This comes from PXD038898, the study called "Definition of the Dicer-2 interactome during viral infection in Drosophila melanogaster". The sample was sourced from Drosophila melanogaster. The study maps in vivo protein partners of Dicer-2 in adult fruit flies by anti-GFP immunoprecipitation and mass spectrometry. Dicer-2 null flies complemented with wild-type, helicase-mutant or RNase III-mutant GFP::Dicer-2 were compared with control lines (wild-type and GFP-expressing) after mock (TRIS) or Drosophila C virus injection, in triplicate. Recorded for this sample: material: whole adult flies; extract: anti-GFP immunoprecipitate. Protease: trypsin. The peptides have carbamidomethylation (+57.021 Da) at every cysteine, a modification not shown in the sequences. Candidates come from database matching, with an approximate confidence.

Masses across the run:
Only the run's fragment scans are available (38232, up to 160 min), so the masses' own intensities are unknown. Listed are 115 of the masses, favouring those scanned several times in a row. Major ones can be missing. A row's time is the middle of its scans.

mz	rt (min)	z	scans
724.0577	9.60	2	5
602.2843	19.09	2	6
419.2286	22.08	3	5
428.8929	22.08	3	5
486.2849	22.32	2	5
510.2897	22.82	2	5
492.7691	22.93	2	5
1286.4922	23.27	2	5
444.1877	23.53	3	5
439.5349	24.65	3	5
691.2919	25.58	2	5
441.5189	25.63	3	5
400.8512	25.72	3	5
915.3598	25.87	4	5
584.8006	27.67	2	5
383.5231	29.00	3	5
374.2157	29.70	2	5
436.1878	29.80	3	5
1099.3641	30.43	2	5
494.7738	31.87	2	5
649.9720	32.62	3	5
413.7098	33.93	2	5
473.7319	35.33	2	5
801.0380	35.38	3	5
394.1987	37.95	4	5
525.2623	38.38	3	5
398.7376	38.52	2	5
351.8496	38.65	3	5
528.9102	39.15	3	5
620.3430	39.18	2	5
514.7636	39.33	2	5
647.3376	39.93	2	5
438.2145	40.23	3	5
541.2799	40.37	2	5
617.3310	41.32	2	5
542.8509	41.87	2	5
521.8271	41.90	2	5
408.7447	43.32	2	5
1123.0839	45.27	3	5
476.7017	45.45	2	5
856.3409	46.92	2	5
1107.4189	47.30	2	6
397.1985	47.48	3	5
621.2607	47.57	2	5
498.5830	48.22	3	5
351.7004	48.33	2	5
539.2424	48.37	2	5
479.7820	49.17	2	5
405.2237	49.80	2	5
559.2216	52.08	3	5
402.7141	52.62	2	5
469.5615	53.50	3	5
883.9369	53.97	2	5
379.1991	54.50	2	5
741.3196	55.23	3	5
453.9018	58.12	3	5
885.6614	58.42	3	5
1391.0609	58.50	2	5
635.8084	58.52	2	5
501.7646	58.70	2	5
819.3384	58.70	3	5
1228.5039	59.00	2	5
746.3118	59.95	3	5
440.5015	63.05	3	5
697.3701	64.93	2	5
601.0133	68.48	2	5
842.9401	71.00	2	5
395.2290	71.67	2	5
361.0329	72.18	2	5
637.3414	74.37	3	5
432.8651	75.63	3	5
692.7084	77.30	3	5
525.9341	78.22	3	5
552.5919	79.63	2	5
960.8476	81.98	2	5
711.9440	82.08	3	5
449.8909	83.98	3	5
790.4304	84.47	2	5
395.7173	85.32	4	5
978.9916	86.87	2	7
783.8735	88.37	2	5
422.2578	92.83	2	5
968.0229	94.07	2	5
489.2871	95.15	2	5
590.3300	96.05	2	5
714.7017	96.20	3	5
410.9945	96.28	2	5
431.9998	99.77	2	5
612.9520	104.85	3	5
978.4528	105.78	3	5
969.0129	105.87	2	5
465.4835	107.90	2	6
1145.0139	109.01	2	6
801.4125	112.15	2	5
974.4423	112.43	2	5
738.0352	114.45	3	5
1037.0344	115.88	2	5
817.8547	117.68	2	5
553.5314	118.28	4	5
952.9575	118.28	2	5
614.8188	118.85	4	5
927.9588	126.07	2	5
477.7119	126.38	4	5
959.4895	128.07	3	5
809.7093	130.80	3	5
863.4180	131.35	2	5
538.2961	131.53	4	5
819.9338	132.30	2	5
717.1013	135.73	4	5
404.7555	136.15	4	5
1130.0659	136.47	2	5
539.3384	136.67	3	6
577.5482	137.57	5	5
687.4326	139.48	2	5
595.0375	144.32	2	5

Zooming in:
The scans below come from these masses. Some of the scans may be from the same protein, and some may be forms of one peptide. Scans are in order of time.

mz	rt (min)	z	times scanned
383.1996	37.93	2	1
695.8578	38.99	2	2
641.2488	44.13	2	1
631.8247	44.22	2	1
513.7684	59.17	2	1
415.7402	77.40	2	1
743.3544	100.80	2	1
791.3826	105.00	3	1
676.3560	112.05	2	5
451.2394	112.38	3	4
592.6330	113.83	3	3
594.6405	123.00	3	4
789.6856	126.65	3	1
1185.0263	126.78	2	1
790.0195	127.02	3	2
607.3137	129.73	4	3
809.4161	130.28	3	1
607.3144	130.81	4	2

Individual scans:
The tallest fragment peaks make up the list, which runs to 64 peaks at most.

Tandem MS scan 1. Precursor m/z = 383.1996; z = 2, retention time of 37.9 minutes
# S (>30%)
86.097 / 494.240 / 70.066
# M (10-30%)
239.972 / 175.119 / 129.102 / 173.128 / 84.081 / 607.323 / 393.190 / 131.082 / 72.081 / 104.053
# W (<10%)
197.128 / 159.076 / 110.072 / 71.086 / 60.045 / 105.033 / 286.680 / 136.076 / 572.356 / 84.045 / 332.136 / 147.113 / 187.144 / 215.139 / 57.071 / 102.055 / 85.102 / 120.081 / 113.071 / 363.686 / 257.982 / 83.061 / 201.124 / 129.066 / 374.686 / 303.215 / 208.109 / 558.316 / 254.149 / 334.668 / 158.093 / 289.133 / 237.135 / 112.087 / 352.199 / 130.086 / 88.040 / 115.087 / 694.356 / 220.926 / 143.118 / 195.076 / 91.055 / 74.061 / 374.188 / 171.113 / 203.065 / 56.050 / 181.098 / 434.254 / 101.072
Peptide call: ASITSMR 98%
Source protein: Gem-associated protein 5 (rig, Q86BY9)
Assignments:
ion	m/z
imm S	60.045
imm T	74.061
imm L/I	86.097
imm M	104.053
imm R-NH3	112.087
a2	131.082
y1-NH3	158.093
b2	159.076
internal-SI-CO	173.128
y1	175.119
internal-IT-CO	187.144
internal-IT-H2O	197.128
internal-SI	201.124
internal-IT	215.139
b3-H2O	254.149
y2-NH3	289.133
parent-NH3++	374.686
y3	393.190
y4	494.240
y5	607.323
y6	694.356

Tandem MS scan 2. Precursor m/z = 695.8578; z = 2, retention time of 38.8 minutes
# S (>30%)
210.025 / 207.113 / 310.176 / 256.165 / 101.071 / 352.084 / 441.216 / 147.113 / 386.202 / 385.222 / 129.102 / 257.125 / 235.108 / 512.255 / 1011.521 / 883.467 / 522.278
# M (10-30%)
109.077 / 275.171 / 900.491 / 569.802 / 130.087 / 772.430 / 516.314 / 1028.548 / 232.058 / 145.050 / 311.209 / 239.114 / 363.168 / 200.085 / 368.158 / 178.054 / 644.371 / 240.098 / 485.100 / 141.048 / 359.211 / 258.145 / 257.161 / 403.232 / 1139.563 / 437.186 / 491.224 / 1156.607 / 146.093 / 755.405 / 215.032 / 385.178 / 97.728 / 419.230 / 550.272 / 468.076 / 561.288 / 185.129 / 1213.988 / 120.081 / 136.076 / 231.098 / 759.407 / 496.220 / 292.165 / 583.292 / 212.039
Peptide call: SFQQQQQIQQK 99%
Source protein: La-related protein 7 (La2, Q7KJ96)
Assignments:
ion	m/z
imm Q	101.071
imm F	120.081
y1-H2O	129.102
y1-NH3	130.087
y1	147.113
a2	207.113
b2	235.108
y2-H2O	257.161
y2-NH3	258.145
y2	275.171
b3	363.168
y3-H2O	385.222
y3-NH3	386.202
y3	403.232
b4	491.224
y4	516.314
y5	644.371
y6-NH3	755.405
y6	772.430
y7-NH3	883.467
y7	900.491
y8-NH3	1011.521
y8	1028.548
y9	1156.607

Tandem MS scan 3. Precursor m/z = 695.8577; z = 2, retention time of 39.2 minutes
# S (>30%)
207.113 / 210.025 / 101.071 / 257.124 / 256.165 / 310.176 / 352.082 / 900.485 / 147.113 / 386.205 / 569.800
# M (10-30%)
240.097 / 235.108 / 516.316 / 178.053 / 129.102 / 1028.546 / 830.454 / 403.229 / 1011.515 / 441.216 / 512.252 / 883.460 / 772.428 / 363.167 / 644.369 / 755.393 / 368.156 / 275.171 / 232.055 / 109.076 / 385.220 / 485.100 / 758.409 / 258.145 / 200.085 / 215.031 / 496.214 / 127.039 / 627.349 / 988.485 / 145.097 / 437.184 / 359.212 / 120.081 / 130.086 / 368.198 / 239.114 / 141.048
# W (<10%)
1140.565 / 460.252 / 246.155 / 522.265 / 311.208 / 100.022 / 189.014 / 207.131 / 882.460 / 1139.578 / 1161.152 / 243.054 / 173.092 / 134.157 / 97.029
The same precursor as scan 2 and at about the same time. Shared peaks include scan 2's y1, y2, y3, y4, y5, y6, y7 and y8.
Peptide call: SFQQQQQIQQK 99%
Source protein: La-related protein 7 (La2, Q7KJ96)
Assignments:
ion	m/z
imm Q	101.071
imm F	120.081
y1-H2O	129.102
y1-NH3	130.086
y1	147.113
a2	207.113
b2	235.108
y2-NH3	258.145
y2	275.171
b3	363.167
y3-H2O	385.220
y3-NH3	386.205
y3	403.229
y4	516.316
y5-NH3	627.349
y5	644.369
y6-NH3	755.393
y6	772.428
y7-NH3	883.460
y7	900.485
b8	988.485
y8-NH3	1011.515
y8	1028.546
y9-NH3	1139.578

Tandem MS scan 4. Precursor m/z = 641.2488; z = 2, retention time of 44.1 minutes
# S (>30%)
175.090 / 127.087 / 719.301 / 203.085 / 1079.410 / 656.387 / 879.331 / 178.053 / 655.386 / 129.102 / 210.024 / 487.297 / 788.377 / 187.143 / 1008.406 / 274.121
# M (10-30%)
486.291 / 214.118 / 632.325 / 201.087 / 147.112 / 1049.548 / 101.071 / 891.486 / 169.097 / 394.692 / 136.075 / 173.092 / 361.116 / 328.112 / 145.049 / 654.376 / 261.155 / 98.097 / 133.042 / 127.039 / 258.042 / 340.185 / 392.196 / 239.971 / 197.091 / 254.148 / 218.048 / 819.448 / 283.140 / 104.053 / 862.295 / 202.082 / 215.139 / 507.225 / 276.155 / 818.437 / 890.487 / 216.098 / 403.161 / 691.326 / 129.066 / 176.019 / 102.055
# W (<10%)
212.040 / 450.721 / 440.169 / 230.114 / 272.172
Peptide call: AMAECPDDMNK 99%
Source protein: Gem-associated protein 5 (rig, Q86BY9)
Assignments:
ion	m/z
imm E	102.055
imm M	104.053
y1-H2O	129.102
imm C(cam)	133.042
y1	147.112
a2	175.090
b2	203.085
y2	261.155
b3	274.121
internal-PDD	328.112
internal-AEC	361.116
y3	392.196
b4	403.161
y7++	440.169
y4	507.225
y6	719.301
y7	879.331
y9	1079.410

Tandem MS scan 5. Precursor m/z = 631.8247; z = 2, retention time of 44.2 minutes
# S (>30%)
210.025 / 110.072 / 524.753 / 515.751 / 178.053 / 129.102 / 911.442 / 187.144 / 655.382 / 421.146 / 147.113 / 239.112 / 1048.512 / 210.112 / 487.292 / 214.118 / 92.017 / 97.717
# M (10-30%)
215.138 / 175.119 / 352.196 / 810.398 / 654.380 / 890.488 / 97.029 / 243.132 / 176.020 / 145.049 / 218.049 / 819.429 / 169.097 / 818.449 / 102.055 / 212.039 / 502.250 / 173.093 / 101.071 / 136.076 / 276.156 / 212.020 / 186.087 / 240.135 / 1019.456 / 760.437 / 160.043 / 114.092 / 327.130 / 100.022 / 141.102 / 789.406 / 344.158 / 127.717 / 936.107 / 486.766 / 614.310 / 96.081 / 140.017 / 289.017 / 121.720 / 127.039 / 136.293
Peptide call: TLHTFTANTEK 98%
Source protein: Gem-associated protein 5 (rig, Q86BY9)
Assignments:
ion	m/z
imm E	102.055
imm H	110.072
y1-H2O	129.102
y1	147.113
a2	187.144
b2	215.138
y2	276.156
b3	352.196
y9-H2O++	515.751
y9++	524.753
y7	810.398
y8	911.442
y9	1048.512

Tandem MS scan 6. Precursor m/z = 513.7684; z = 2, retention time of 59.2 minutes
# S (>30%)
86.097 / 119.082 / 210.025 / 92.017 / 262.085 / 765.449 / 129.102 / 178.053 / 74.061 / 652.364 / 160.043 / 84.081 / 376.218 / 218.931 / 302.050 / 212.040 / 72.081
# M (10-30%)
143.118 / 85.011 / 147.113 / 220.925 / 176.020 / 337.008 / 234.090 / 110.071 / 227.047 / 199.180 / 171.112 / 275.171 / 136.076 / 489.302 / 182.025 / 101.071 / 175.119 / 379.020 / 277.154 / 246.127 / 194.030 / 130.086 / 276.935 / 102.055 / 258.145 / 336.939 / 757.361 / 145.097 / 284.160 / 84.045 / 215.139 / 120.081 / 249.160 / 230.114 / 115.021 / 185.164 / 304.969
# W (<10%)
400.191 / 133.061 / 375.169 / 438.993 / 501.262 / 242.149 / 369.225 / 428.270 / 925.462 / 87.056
Peptide call: TCLYLTQK 99%
Source protein: Gem-associated protein 5 (rig, Q86BY9)
Assignments:
ion	m/z
a1	74.061
imm Q-NH3	84.045
imm K-NH3	84.081
imm L/I	86.097
imm Q	101.071
y1-H2O	129.102
y1-NH3	130.086
imm Y	136.076
y1	147.113
a2	234.090
y2-NH3	258.145
b2	262.085
y2	275.171
b3	375.169
y3	376.218
y4	489.302
y5	652.364
y6	765.449

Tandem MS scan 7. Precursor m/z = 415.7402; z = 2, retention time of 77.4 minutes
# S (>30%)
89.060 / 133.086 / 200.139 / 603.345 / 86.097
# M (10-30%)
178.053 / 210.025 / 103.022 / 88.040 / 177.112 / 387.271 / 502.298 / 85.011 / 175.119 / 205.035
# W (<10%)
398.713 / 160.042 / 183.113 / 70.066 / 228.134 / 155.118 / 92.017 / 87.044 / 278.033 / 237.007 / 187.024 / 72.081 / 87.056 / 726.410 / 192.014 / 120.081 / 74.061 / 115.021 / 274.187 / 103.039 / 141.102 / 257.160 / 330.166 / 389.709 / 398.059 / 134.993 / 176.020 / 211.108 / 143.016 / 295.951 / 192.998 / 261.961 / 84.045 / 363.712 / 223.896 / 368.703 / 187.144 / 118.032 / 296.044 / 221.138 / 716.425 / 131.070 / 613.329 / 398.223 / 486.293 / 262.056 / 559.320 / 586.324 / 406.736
Peptide call: NLTDLVR 99%
Source protein: AP-3 complex subunit delta (g, P54362)
Assignments:
ion	m/z
imm V	72.081
imm T	74.061
imm L/I	86.097
a1	87.056
imm D	88.040
y1	175.119
a2	200.139
b2-NH3	211.108
b2	228.134
y2-NH3	257.160
y2	274.187
internal-LTD	330.166
y3	387.271
parent-H2O++	406.736
y4	502.298
y5-NH3	586.324
y5	603.345
y6	716.425

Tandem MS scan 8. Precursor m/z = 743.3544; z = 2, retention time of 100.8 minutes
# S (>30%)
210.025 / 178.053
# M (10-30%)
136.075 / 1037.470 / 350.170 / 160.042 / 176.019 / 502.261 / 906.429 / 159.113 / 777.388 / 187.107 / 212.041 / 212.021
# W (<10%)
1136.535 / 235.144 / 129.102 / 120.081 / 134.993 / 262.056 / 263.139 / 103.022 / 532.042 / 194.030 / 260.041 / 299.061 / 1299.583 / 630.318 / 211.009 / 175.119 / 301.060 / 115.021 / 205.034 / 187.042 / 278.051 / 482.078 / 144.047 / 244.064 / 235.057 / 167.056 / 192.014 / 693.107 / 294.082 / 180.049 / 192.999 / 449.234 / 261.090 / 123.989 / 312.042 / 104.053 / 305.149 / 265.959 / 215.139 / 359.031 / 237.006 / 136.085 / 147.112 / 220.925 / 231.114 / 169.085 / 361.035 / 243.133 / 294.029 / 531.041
Peptide call: SVYVMEFQPTER 99%
Source protein: Gem-associated protein 5 (rig, Q86BY9)
Assignments:
ion	m/z
imm M	104.053
imm F	120.081
imm Y	136.075
a2	159.113
y1	175.119
b2	187.107
b3	350.170
b4	449.234
y4	502.261
y5	630.318
y6	777.388
y7	906.429
y8	1037.470
y9	1136.535

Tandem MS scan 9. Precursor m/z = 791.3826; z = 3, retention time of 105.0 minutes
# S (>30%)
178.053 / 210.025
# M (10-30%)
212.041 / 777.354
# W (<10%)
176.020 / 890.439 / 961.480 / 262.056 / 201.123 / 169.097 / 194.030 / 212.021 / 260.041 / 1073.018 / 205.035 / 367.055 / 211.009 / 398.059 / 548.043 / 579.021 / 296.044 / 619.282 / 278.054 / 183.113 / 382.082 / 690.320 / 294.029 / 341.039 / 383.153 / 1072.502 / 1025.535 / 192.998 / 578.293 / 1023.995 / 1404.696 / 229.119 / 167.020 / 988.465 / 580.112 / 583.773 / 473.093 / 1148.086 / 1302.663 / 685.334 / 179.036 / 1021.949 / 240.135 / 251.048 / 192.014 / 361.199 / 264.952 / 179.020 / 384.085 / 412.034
Peptide call: EVPAAEDEKTNNLALSAEEWR 90%
Source protein: Gem-associated protein 5 (rig, Q86BY9)
Assignments:
ion	m/z
a2	201.123
b2	229.119
y2	361.199
b11-H2O++	583.773
y4	619.282
y5	690.320
y6	777.354
y7	890.439
y8	961.480
y17++	988.465
y18++	1023.995
y19++	1072.502
y11	1302.663

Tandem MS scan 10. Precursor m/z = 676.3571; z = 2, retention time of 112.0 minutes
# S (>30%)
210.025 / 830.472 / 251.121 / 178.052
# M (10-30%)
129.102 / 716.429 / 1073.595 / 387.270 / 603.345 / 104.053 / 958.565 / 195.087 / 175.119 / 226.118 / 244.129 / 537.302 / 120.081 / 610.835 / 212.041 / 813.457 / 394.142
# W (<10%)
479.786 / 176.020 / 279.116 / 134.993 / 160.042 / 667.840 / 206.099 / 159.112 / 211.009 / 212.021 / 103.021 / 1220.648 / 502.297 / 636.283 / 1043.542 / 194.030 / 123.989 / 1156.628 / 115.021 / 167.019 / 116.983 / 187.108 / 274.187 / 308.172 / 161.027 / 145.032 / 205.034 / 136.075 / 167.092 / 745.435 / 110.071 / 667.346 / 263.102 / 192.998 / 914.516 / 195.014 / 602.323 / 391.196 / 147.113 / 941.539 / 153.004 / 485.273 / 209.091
Relative to scan 7, this peptide measures about 521.23 Da heavier. Shared peaks include that scan's y1, y2, y3, y4, y5 and y6.
Peptide call: MFDKNLTDLVR 99%
Source protein: AP-3 complex subunit delta (g, P54362)
Assignments:
ion	m/z
imm M	104.053
imm F	120.081
y1	175.119
internal-DK	244.129
a2	251.121
internal-FD	263.102
y2	274.187
b2	279.116
y3	387.270
internal-FDK	391.196
b3	394.142
y8++	479.786
y4-NH3	485.273
y4	502.297
y9++	537.302
y10-NH3++	602.323
y5	603.345
y10++	610.835
b5	636.283
parent-H2O++	667.346
parent-NH3++	667.840
y6	716.429
y7	830.472
y8-NH3	941.539
y8	958.565
y9	1073.595

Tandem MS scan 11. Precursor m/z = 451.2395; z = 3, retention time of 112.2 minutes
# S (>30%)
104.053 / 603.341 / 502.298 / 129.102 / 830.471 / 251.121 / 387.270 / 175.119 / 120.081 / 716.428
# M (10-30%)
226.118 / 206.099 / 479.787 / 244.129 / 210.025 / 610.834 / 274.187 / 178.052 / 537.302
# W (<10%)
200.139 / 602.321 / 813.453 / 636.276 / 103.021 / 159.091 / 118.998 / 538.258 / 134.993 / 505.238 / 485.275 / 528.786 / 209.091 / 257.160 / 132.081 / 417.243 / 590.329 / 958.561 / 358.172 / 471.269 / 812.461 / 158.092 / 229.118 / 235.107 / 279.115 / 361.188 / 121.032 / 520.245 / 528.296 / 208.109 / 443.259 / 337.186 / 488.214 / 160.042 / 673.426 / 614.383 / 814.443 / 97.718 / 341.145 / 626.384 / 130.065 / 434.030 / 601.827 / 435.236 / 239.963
The same neutral mass as scan 10, at another charge and at about the same time. Recurring here: scan 10's y4, y5, y6, y7, y8, y8++, y9++ and y10++.
Peptide call: MFDKNLTDLVR 99%
Source protein: AP-3 complex subunit delta (g, P54362)
Assignments:
ion	m/z
imm M	104.053
imm F	120.081
y1-NH3	158.092
y1	175.119
internal-DL	229.118
internal-DK	244.129
a2	251.121
y2-NH3	257.160
y2	274.187
b2	279.115
internal-DKN	358.172
y3	387.270
y8-NH3++	471.269
y8++	479.787
y4-NH3	485.275
y4	502.298
internal-FDKN	505.238
y9-H2O++	528.296
y9-NH3++	528.786
y9++	537.302
y10-H2O++	601.827
y10-NH3++	602.321
y5	603.341
y10++	610.834
b5	636.276
y6	716.428
y7-H2O	812.461
y7	830.471
y8	958.561

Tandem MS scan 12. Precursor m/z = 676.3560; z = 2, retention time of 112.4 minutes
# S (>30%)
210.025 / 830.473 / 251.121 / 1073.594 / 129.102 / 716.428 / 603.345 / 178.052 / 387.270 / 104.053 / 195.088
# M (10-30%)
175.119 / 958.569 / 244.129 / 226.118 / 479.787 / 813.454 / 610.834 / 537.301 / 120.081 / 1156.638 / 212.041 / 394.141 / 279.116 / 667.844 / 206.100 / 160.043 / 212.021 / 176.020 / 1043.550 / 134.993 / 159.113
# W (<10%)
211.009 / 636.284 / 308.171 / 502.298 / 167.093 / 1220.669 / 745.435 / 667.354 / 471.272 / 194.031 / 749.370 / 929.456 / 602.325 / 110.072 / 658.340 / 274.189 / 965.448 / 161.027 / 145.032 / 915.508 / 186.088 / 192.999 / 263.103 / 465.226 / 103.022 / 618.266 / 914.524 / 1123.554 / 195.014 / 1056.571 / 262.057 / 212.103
The same neutral mass as scan 11, at another charge and at about the same time. The peaks in common include that scan's y4, y5, y6, y7, y8, y8++, y9++ and y10++.
Peptide call: MFDKNLTDLVR 99%
Source protein: AP-3 complex subunit delta (g, P54362)
Assignments:
ion	m/z
imm M	104.053
imm F	120.081
y1	175.119
internal-DK	244.129
a2	251.121
internal-FD	263.103
y2	274.189
b2	279.116
y3	387.270
b3	394.141
y8-NH3++	471.272
y8++	479.787
y4	502.298
y9++	537.301
y10-NH3++	602.325
y5	603.345
y10++	610.834
b5-H2O	618.266
b5	636.284
parent-H2O++	667.354
parent-NH3++	667.844
y6	716.428
b6	749.370
y7-NH3	813.454
y7	830.473
y8	958.569
b8	965.448
y9-NH3	1056.571
y9	1073.594
y10	1220.669

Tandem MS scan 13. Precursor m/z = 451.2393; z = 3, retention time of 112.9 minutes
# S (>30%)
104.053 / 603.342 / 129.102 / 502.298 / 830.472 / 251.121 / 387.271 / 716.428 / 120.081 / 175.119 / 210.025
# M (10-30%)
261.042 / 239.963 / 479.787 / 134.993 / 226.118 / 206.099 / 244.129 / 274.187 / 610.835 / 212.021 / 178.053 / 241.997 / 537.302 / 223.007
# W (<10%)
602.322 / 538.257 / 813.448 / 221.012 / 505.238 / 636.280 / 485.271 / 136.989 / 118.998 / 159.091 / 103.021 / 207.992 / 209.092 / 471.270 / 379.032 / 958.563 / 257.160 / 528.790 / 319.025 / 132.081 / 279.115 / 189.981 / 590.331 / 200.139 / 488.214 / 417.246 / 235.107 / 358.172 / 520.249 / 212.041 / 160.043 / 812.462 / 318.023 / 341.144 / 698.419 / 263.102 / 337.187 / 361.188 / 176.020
The same precursor as scan 11. Recurring here: that scan's y4, y5, y6, y7, y8, y8++, y9++ and y10++.
Peptide call: MFDKNLTDLVR 99%
Source protein: AP-3 complex subunit delta (g, P54362)
Assignments:
ion	m/z
imm M	104.053
imm F	120.081
y1	175.119
internal-FD-CO	235.107
internal-DK	244.129
a2	251.121
y2-NH3	257.160
internal-FD	263.102
y2	274.187
b2	279.115
internal-DKN	358.172
y3	387.271
y8-NH3++	471.270
y8++	479.787
y4-NH3	485.271
y4	502.298
internal-FDKN	505.238
y9-NH3++	528.790
y9++	537.302
y10-NH3++	602.322
y5	603.342
y10++	610.835
b5	636.280
y6-H2O	698.419
y6	716.428
y7-H2O	812.462
y7-NH3	813.448
y7	830.472
y8	958.563

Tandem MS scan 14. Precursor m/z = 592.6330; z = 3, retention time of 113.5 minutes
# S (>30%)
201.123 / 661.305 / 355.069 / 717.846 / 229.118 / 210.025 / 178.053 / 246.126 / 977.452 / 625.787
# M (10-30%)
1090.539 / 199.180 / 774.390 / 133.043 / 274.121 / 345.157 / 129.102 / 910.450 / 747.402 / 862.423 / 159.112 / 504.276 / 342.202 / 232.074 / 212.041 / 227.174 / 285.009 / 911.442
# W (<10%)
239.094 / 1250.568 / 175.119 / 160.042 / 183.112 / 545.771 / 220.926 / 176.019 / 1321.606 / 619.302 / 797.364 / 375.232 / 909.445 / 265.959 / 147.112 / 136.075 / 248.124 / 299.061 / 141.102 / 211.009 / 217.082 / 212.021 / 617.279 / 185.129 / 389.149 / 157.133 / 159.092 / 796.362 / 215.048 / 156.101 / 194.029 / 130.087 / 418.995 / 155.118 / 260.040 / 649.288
Peptide call: DLILACLDDKDESIR 99%
Source protein: AP-3 complex subunit delta (g, P54362)
Assignments:
ion	m/z
imm C(cam)	133.043
internal-LA-CO	157.133
y1	175.119
internal-LA	185.129
internal-LI-CO	199.180
a2	201.123
internal-ES	217.082
internal-LI	227.174
b2	229.118
internal-AC	232.074
internal-CL-CO	246.126
internal-CL	274.121
b3	342.202
internal-LAC	345.157
y3	375.232
internal-CLD	389.149
y4	504.276
y9++	545.771
y10-NH3++	617.279
y5	619.302
y10++	625.787
y11++	661.305
y12++	717.846
y6	747.402
y13++	774.390
y7	862.423
y8	977.452
y9	1090.539
y10	1250.568
y11	1321.606

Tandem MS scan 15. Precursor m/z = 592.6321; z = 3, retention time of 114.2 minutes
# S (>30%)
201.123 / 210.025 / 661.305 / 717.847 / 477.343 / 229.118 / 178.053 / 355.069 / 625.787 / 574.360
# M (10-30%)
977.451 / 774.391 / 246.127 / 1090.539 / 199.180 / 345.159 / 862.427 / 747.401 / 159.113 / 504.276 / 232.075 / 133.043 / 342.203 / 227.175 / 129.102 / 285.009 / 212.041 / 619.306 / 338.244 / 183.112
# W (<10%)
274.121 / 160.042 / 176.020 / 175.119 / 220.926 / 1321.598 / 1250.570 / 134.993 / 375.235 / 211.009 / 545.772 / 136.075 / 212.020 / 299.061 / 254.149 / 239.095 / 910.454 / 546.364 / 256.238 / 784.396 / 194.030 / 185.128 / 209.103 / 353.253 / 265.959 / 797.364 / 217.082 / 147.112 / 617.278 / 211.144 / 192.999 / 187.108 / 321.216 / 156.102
The same precursor as scan 14. Recurring here: scan 14's y9, y9++, y10, y10++, y11, y11++, y12++ and y13++.
Peptide call: DLILACLDDKDESIR 99%
Source protein: AP-3 complex subunit delta (g, P54362)
Assignments:
ion	m/z
imm C(cam)	133.043
y1	175.119
internal-LA	185.128
internal-LI-CO	199.180
a2	201.123
internal-ES	217.082
internal-LI	227.175
b2	229.118
internal-AC	232.075
internal-CL-CO	246.127
internal-CL	274.121
b3	342.203
internal-LAC	345.159
y3	375.235
y4	504.276
y9++	545.772
y10-NH3++	617.278
y5	619.306
y10++	625.787
y11++	661.305
y12++	717.847
y6	747.401
y13++	774.391
y7	862.427
y8	977.451
y9	1090.539
y10	1250.570
y11	1321.598

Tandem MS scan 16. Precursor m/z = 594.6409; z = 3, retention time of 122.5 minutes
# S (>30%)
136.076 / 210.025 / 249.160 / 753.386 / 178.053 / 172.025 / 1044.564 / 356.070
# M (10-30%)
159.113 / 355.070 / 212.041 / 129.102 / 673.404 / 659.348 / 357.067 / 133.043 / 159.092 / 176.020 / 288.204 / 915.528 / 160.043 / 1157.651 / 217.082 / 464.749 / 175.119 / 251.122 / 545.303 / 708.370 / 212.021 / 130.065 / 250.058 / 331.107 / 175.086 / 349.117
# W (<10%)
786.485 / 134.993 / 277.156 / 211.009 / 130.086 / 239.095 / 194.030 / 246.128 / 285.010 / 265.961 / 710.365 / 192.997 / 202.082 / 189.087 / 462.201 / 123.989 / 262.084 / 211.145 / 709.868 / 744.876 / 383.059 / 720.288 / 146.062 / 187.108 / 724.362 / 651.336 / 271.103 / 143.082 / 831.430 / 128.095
Peptide call: YISTCIEEIKQELR 99%
Source protein: AP-3 complex subunit delta (g, P54362)
Assignments:
ion	m/z
imm C(cam)	133.043
imm Y	136.076
y1	175.119
a2	249.160
b2	277.156
y2	288.204
internal-STC-H2O	331.107
internal-STC	349.117
internal-ISTC	462.201
y4	545.303
y10++	659.348
y5	673.404
y11++	709.868
y11++ isotope	710.365
y12-NH3++	744.876
y12++	753.386
y6	786.485
y7	915.528
y8	1044.564
y9	1157.651

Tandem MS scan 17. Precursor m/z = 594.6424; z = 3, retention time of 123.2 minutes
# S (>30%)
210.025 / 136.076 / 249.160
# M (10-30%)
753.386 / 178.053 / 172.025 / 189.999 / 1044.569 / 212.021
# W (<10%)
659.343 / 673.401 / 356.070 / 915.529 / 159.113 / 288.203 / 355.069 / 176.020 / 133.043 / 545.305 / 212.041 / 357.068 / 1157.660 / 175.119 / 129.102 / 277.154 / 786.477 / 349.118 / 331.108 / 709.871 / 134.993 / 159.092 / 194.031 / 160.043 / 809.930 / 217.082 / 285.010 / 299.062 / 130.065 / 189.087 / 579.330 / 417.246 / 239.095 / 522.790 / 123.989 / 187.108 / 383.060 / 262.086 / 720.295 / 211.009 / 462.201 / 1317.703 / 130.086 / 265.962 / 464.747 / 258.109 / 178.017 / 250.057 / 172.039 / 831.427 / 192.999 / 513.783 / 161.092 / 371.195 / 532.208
The same precursor as scan 16. Recurring here: that scan's y5, y6, y7, y8, y9, y10++, y11++ and y12++.
Peptide call: YISTCIEEIKQELR 99%
Source protein: AP-3 complex subunit delta (g, P54362)
Assignments:
ion	m/z
imm C(cam)	133.043
imm Y	136.076
internal-ST-CO	161.092
y1	175.119
internal-ST	189.087
a2	249.160
internal-QE	258.109
internal-TC	262.086
b2	277.154
y2	288.203
internal-STC-H2O	331.108
internal-STC	349.118
internal-QEL	371.195
y3	417.246
internal-ISTC	462.201
y8-H2O++	513.783
y8++	522.790
internal-CIEE	532.208
y4	545.305
y9++	579.330
y10++	659.343
y5	673.401
y11++	709.871
y12++	753.386
y6	786.477
y13++	809.930
y7	915.529
y8	1044.569
y9	1157.660

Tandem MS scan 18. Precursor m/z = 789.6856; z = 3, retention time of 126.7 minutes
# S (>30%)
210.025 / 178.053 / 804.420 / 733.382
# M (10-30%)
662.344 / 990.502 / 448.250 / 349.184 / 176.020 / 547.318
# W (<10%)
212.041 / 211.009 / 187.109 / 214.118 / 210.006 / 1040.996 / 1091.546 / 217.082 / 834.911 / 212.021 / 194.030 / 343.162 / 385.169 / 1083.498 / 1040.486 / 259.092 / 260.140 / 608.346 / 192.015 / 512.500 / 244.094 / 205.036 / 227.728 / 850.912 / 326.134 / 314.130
Peptide call: VNEEMDDLSDQTWAADVVSSR 99%
Source protein: MIP32353p1 (CG13422-RA, G2J5W3)
Assignments:
ion	m/z
b2	214.118
b3-NH3	326.134
b3	343.162
y3	349.184
y4	448.250
y5	547.318
y6	662.344
y7	733.382
y8	804.420
y9	990.502
y10	1091.546

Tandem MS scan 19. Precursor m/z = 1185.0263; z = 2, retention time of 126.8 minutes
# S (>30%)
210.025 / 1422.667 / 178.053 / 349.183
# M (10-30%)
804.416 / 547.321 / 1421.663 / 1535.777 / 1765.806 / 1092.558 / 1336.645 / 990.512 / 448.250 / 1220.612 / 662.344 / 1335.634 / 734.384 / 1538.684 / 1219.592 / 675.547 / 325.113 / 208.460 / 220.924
Peptide call: VNEEMDDLSDQTWAADVVSSR picked at isotope +2 90%
Source protein: MIP32353p1 (CG13422-RA, G2J5W3)
Assignments:
ion	m/z
y3	349.183
y4	448.250
y5	547.321
y6	662.344
y8	804.416
y9	990.512
y11	1219.592
y13	1421.663
y13 isotope	1422.667

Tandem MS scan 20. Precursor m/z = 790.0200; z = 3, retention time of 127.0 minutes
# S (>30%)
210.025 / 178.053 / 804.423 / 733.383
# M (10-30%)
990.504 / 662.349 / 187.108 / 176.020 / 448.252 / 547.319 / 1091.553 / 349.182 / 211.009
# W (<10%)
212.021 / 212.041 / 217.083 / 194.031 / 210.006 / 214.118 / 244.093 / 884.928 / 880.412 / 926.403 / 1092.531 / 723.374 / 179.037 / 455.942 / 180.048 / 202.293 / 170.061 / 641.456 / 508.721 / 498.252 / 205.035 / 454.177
Peptide call: VNEEMDDLSDQTWAADVVSSR picked at isotope +1 90%
Source protein: MIP32353p1 (CG13422-RA, G2J5W3)
Assignments:
ion	m/z
b2	214.118
y3	349.182
y4	448.252
y5	547.319
y6	662.349
y7	733.383
y8	804.423
y9	990.504
y10	1091.553

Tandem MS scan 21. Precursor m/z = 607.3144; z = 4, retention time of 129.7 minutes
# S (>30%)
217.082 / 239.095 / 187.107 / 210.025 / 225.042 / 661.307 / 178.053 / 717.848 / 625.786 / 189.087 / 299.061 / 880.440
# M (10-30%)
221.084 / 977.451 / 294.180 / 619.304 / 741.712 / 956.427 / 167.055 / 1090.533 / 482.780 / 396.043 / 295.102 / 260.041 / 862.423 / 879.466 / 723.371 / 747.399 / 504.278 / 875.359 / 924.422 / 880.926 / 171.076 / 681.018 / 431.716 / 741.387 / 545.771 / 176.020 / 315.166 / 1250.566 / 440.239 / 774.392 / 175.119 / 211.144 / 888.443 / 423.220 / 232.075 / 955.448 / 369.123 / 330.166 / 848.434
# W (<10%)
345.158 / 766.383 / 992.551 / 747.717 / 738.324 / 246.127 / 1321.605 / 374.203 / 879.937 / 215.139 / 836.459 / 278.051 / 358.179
Relative to scan 14, this peptide measures about 650.35 Da heavier. The peaks in common include scan 14's y9, y9++, y10, y10++, y11, y11++, y12++ and y13++. Shifted by that mass: scan 14's b2 to 879.466 (b8 here), b3 to 992.551 (b9 here).
Peptide call: SVQAHKDLILACLDDKDESIR 99%
Source protein: AP-3 complex subunit delta (g, P54362)
Assignments:
ion	m/z
y1	175.119
b2	187.107
b3	315.166
internal-ESI	330.166
internal-LAC	345.158
y6++	374.203
y7++	431.716
b8++	440.239
y4	504.278
y9++	545.771
y5	619.304
y10++	625.786
y11++	661.307
y17+++	681.018
y12++	717.848
y6	747.399
b7	766.383
y13++	774.392
y7	862.423
b8	879.466
y15-NH3++	879.937
y15++	888.443
y8	977.451
b9	992.551
y9	1090.533
y10	1250.566
y11	1321.605

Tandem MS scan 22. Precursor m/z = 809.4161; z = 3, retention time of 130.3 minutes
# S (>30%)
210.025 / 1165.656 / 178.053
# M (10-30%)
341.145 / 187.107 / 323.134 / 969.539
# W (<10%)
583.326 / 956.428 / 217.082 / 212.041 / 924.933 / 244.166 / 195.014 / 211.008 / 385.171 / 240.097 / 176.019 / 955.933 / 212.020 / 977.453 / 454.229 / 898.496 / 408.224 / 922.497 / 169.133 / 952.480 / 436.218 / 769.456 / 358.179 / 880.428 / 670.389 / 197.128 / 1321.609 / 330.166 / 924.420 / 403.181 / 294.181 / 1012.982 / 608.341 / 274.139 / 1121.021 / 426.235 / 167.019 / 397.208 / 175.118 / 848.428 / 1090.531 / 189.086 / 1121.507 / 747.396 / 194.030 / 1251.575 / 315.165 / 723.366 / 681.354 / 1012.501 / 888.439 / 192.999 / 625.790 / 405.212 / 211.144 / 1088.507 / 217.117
The same neutral mass as scan 21, in a different charge state. The peaks in common include scan 21's b3, y1, y6, y8, y9, y10++, y11 and y15++.
Peptide call: SVQAHKDLILACLDDKDESIR 90%
Source protein: AP-3 complex subunit delta (g, P54362)
Assignments:
ion	m/z
y1	175.118
b2	187.107
b3	315.165
y10++	625.790
y6	747.396
y15++	888.439
y16++	952.480
y8	977.453
y17-NH3++	1012.501
y9	1090.531
y11	1321.609

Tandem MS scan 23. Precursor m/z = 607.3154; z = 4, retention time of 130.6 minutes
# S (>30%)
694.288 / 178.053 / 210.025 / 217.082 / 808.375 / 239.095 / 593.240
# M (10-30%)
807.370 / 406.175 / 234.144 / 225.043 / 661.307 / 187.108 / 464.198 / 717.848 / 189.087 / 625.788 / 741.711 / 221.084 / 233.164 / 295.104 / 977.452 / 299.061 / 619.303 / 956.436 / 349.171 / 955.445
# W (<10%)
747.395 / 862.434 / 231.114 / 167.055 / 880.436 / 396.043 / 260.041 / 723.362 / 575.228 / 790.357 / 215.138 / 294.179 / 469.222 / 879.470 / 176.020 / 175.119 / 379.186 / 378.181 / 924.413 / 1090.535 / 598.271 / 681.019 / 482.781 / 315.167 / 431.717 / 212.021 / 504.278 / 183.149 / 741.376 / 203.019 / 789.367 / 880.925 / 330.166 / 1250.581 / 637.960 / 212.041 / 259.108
The same precursor as scan 21. The peaks in common include that scan's y7++, y8, y9, y10, y10++, y11++, y12++ and y17+++.
Peptide call: SVQAHKDLILACLDDKDESIR 99%
Source protein: AP-3 complex subunit delta (g, P54362)
Assignments:
ion	m/z
y1	175.119
b2	187.108
b3	315.167
y7++	431.717
y4	504.278
y5	619.303
y10++	625.788
y11++	661.307
y17+++	681.019
y12++	717.848
y6	747.395
y7	862.434
b8	879.470
y8	977.452
y9	1090.535
y10	1250.581

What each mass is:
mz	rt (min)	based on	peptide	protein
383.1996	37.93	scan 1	ASITSMR	rig
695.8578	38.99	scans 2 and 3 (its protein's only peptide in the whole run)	SFQQQQQIQQK	La2 (rests on one peptide)
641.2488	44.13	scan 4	AMAECPDDMNK	rig
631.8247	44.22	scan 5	TLHTFTANTEK	rig
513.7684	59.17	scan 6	TCLYLTQK	rig
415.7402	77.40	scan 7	NLTDLVR	g
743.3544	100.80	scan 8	SVYVMEFQPTER	rig
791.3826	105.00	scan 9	EVPAAEDEKTNNLALSAEEWR	rig
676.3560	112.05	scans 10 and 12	MFDKNLTDLVR	g
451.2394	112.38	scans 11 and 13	MFDKNLTDLVR	g
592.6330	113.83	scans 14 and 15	DLILACLDDKDESIR	g
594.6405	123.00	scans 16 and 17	YISTCIEEIKQELR	g
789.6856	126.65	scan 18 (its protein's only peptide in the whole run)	VNEEMDDLSDQTWAADVVSSR	MIP32353p1 (G2J5W3) (rests on one peptide)
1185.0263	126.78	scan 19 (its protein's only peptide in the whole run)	VNEEMDDLSDQTWAADVVSSR picked at isotope +2	MIP32353p1 (G2J5W3) (rests on one peptide)
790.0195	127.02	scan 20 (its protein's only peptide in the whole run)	VNEEMDDLSDQTWAADVVSSR picked at isotope +1	MIP32353p1 (G2J5W3) (rests on one peptide)
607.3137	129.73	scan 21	SVQAHKDLILACLDDKDESIR	g
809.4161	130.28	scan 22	SVQAHKDLILACLDDKDESIR	g
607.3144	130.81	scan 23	SVQAHKDLILACLDDKDESIR	g

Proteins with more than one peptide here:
- Scans 1, 4, 5, 6, 8 and 9: 6 peptides of Gem-associated protein 5 (rig, Q86BY9). These scans cover residues 217-237, 572-582, 765-776, 780-797 and 989-996 of its 1235 residues.
- Scans 7, 10, 11, 12, 13, 14, 15, 16, 17, 21, 22 and 23: 5 peptides of AP-3 complex subunit delta (g, P54362). These scans cover residues 14-24, 36-49 and 338-358 of its 1034 residues.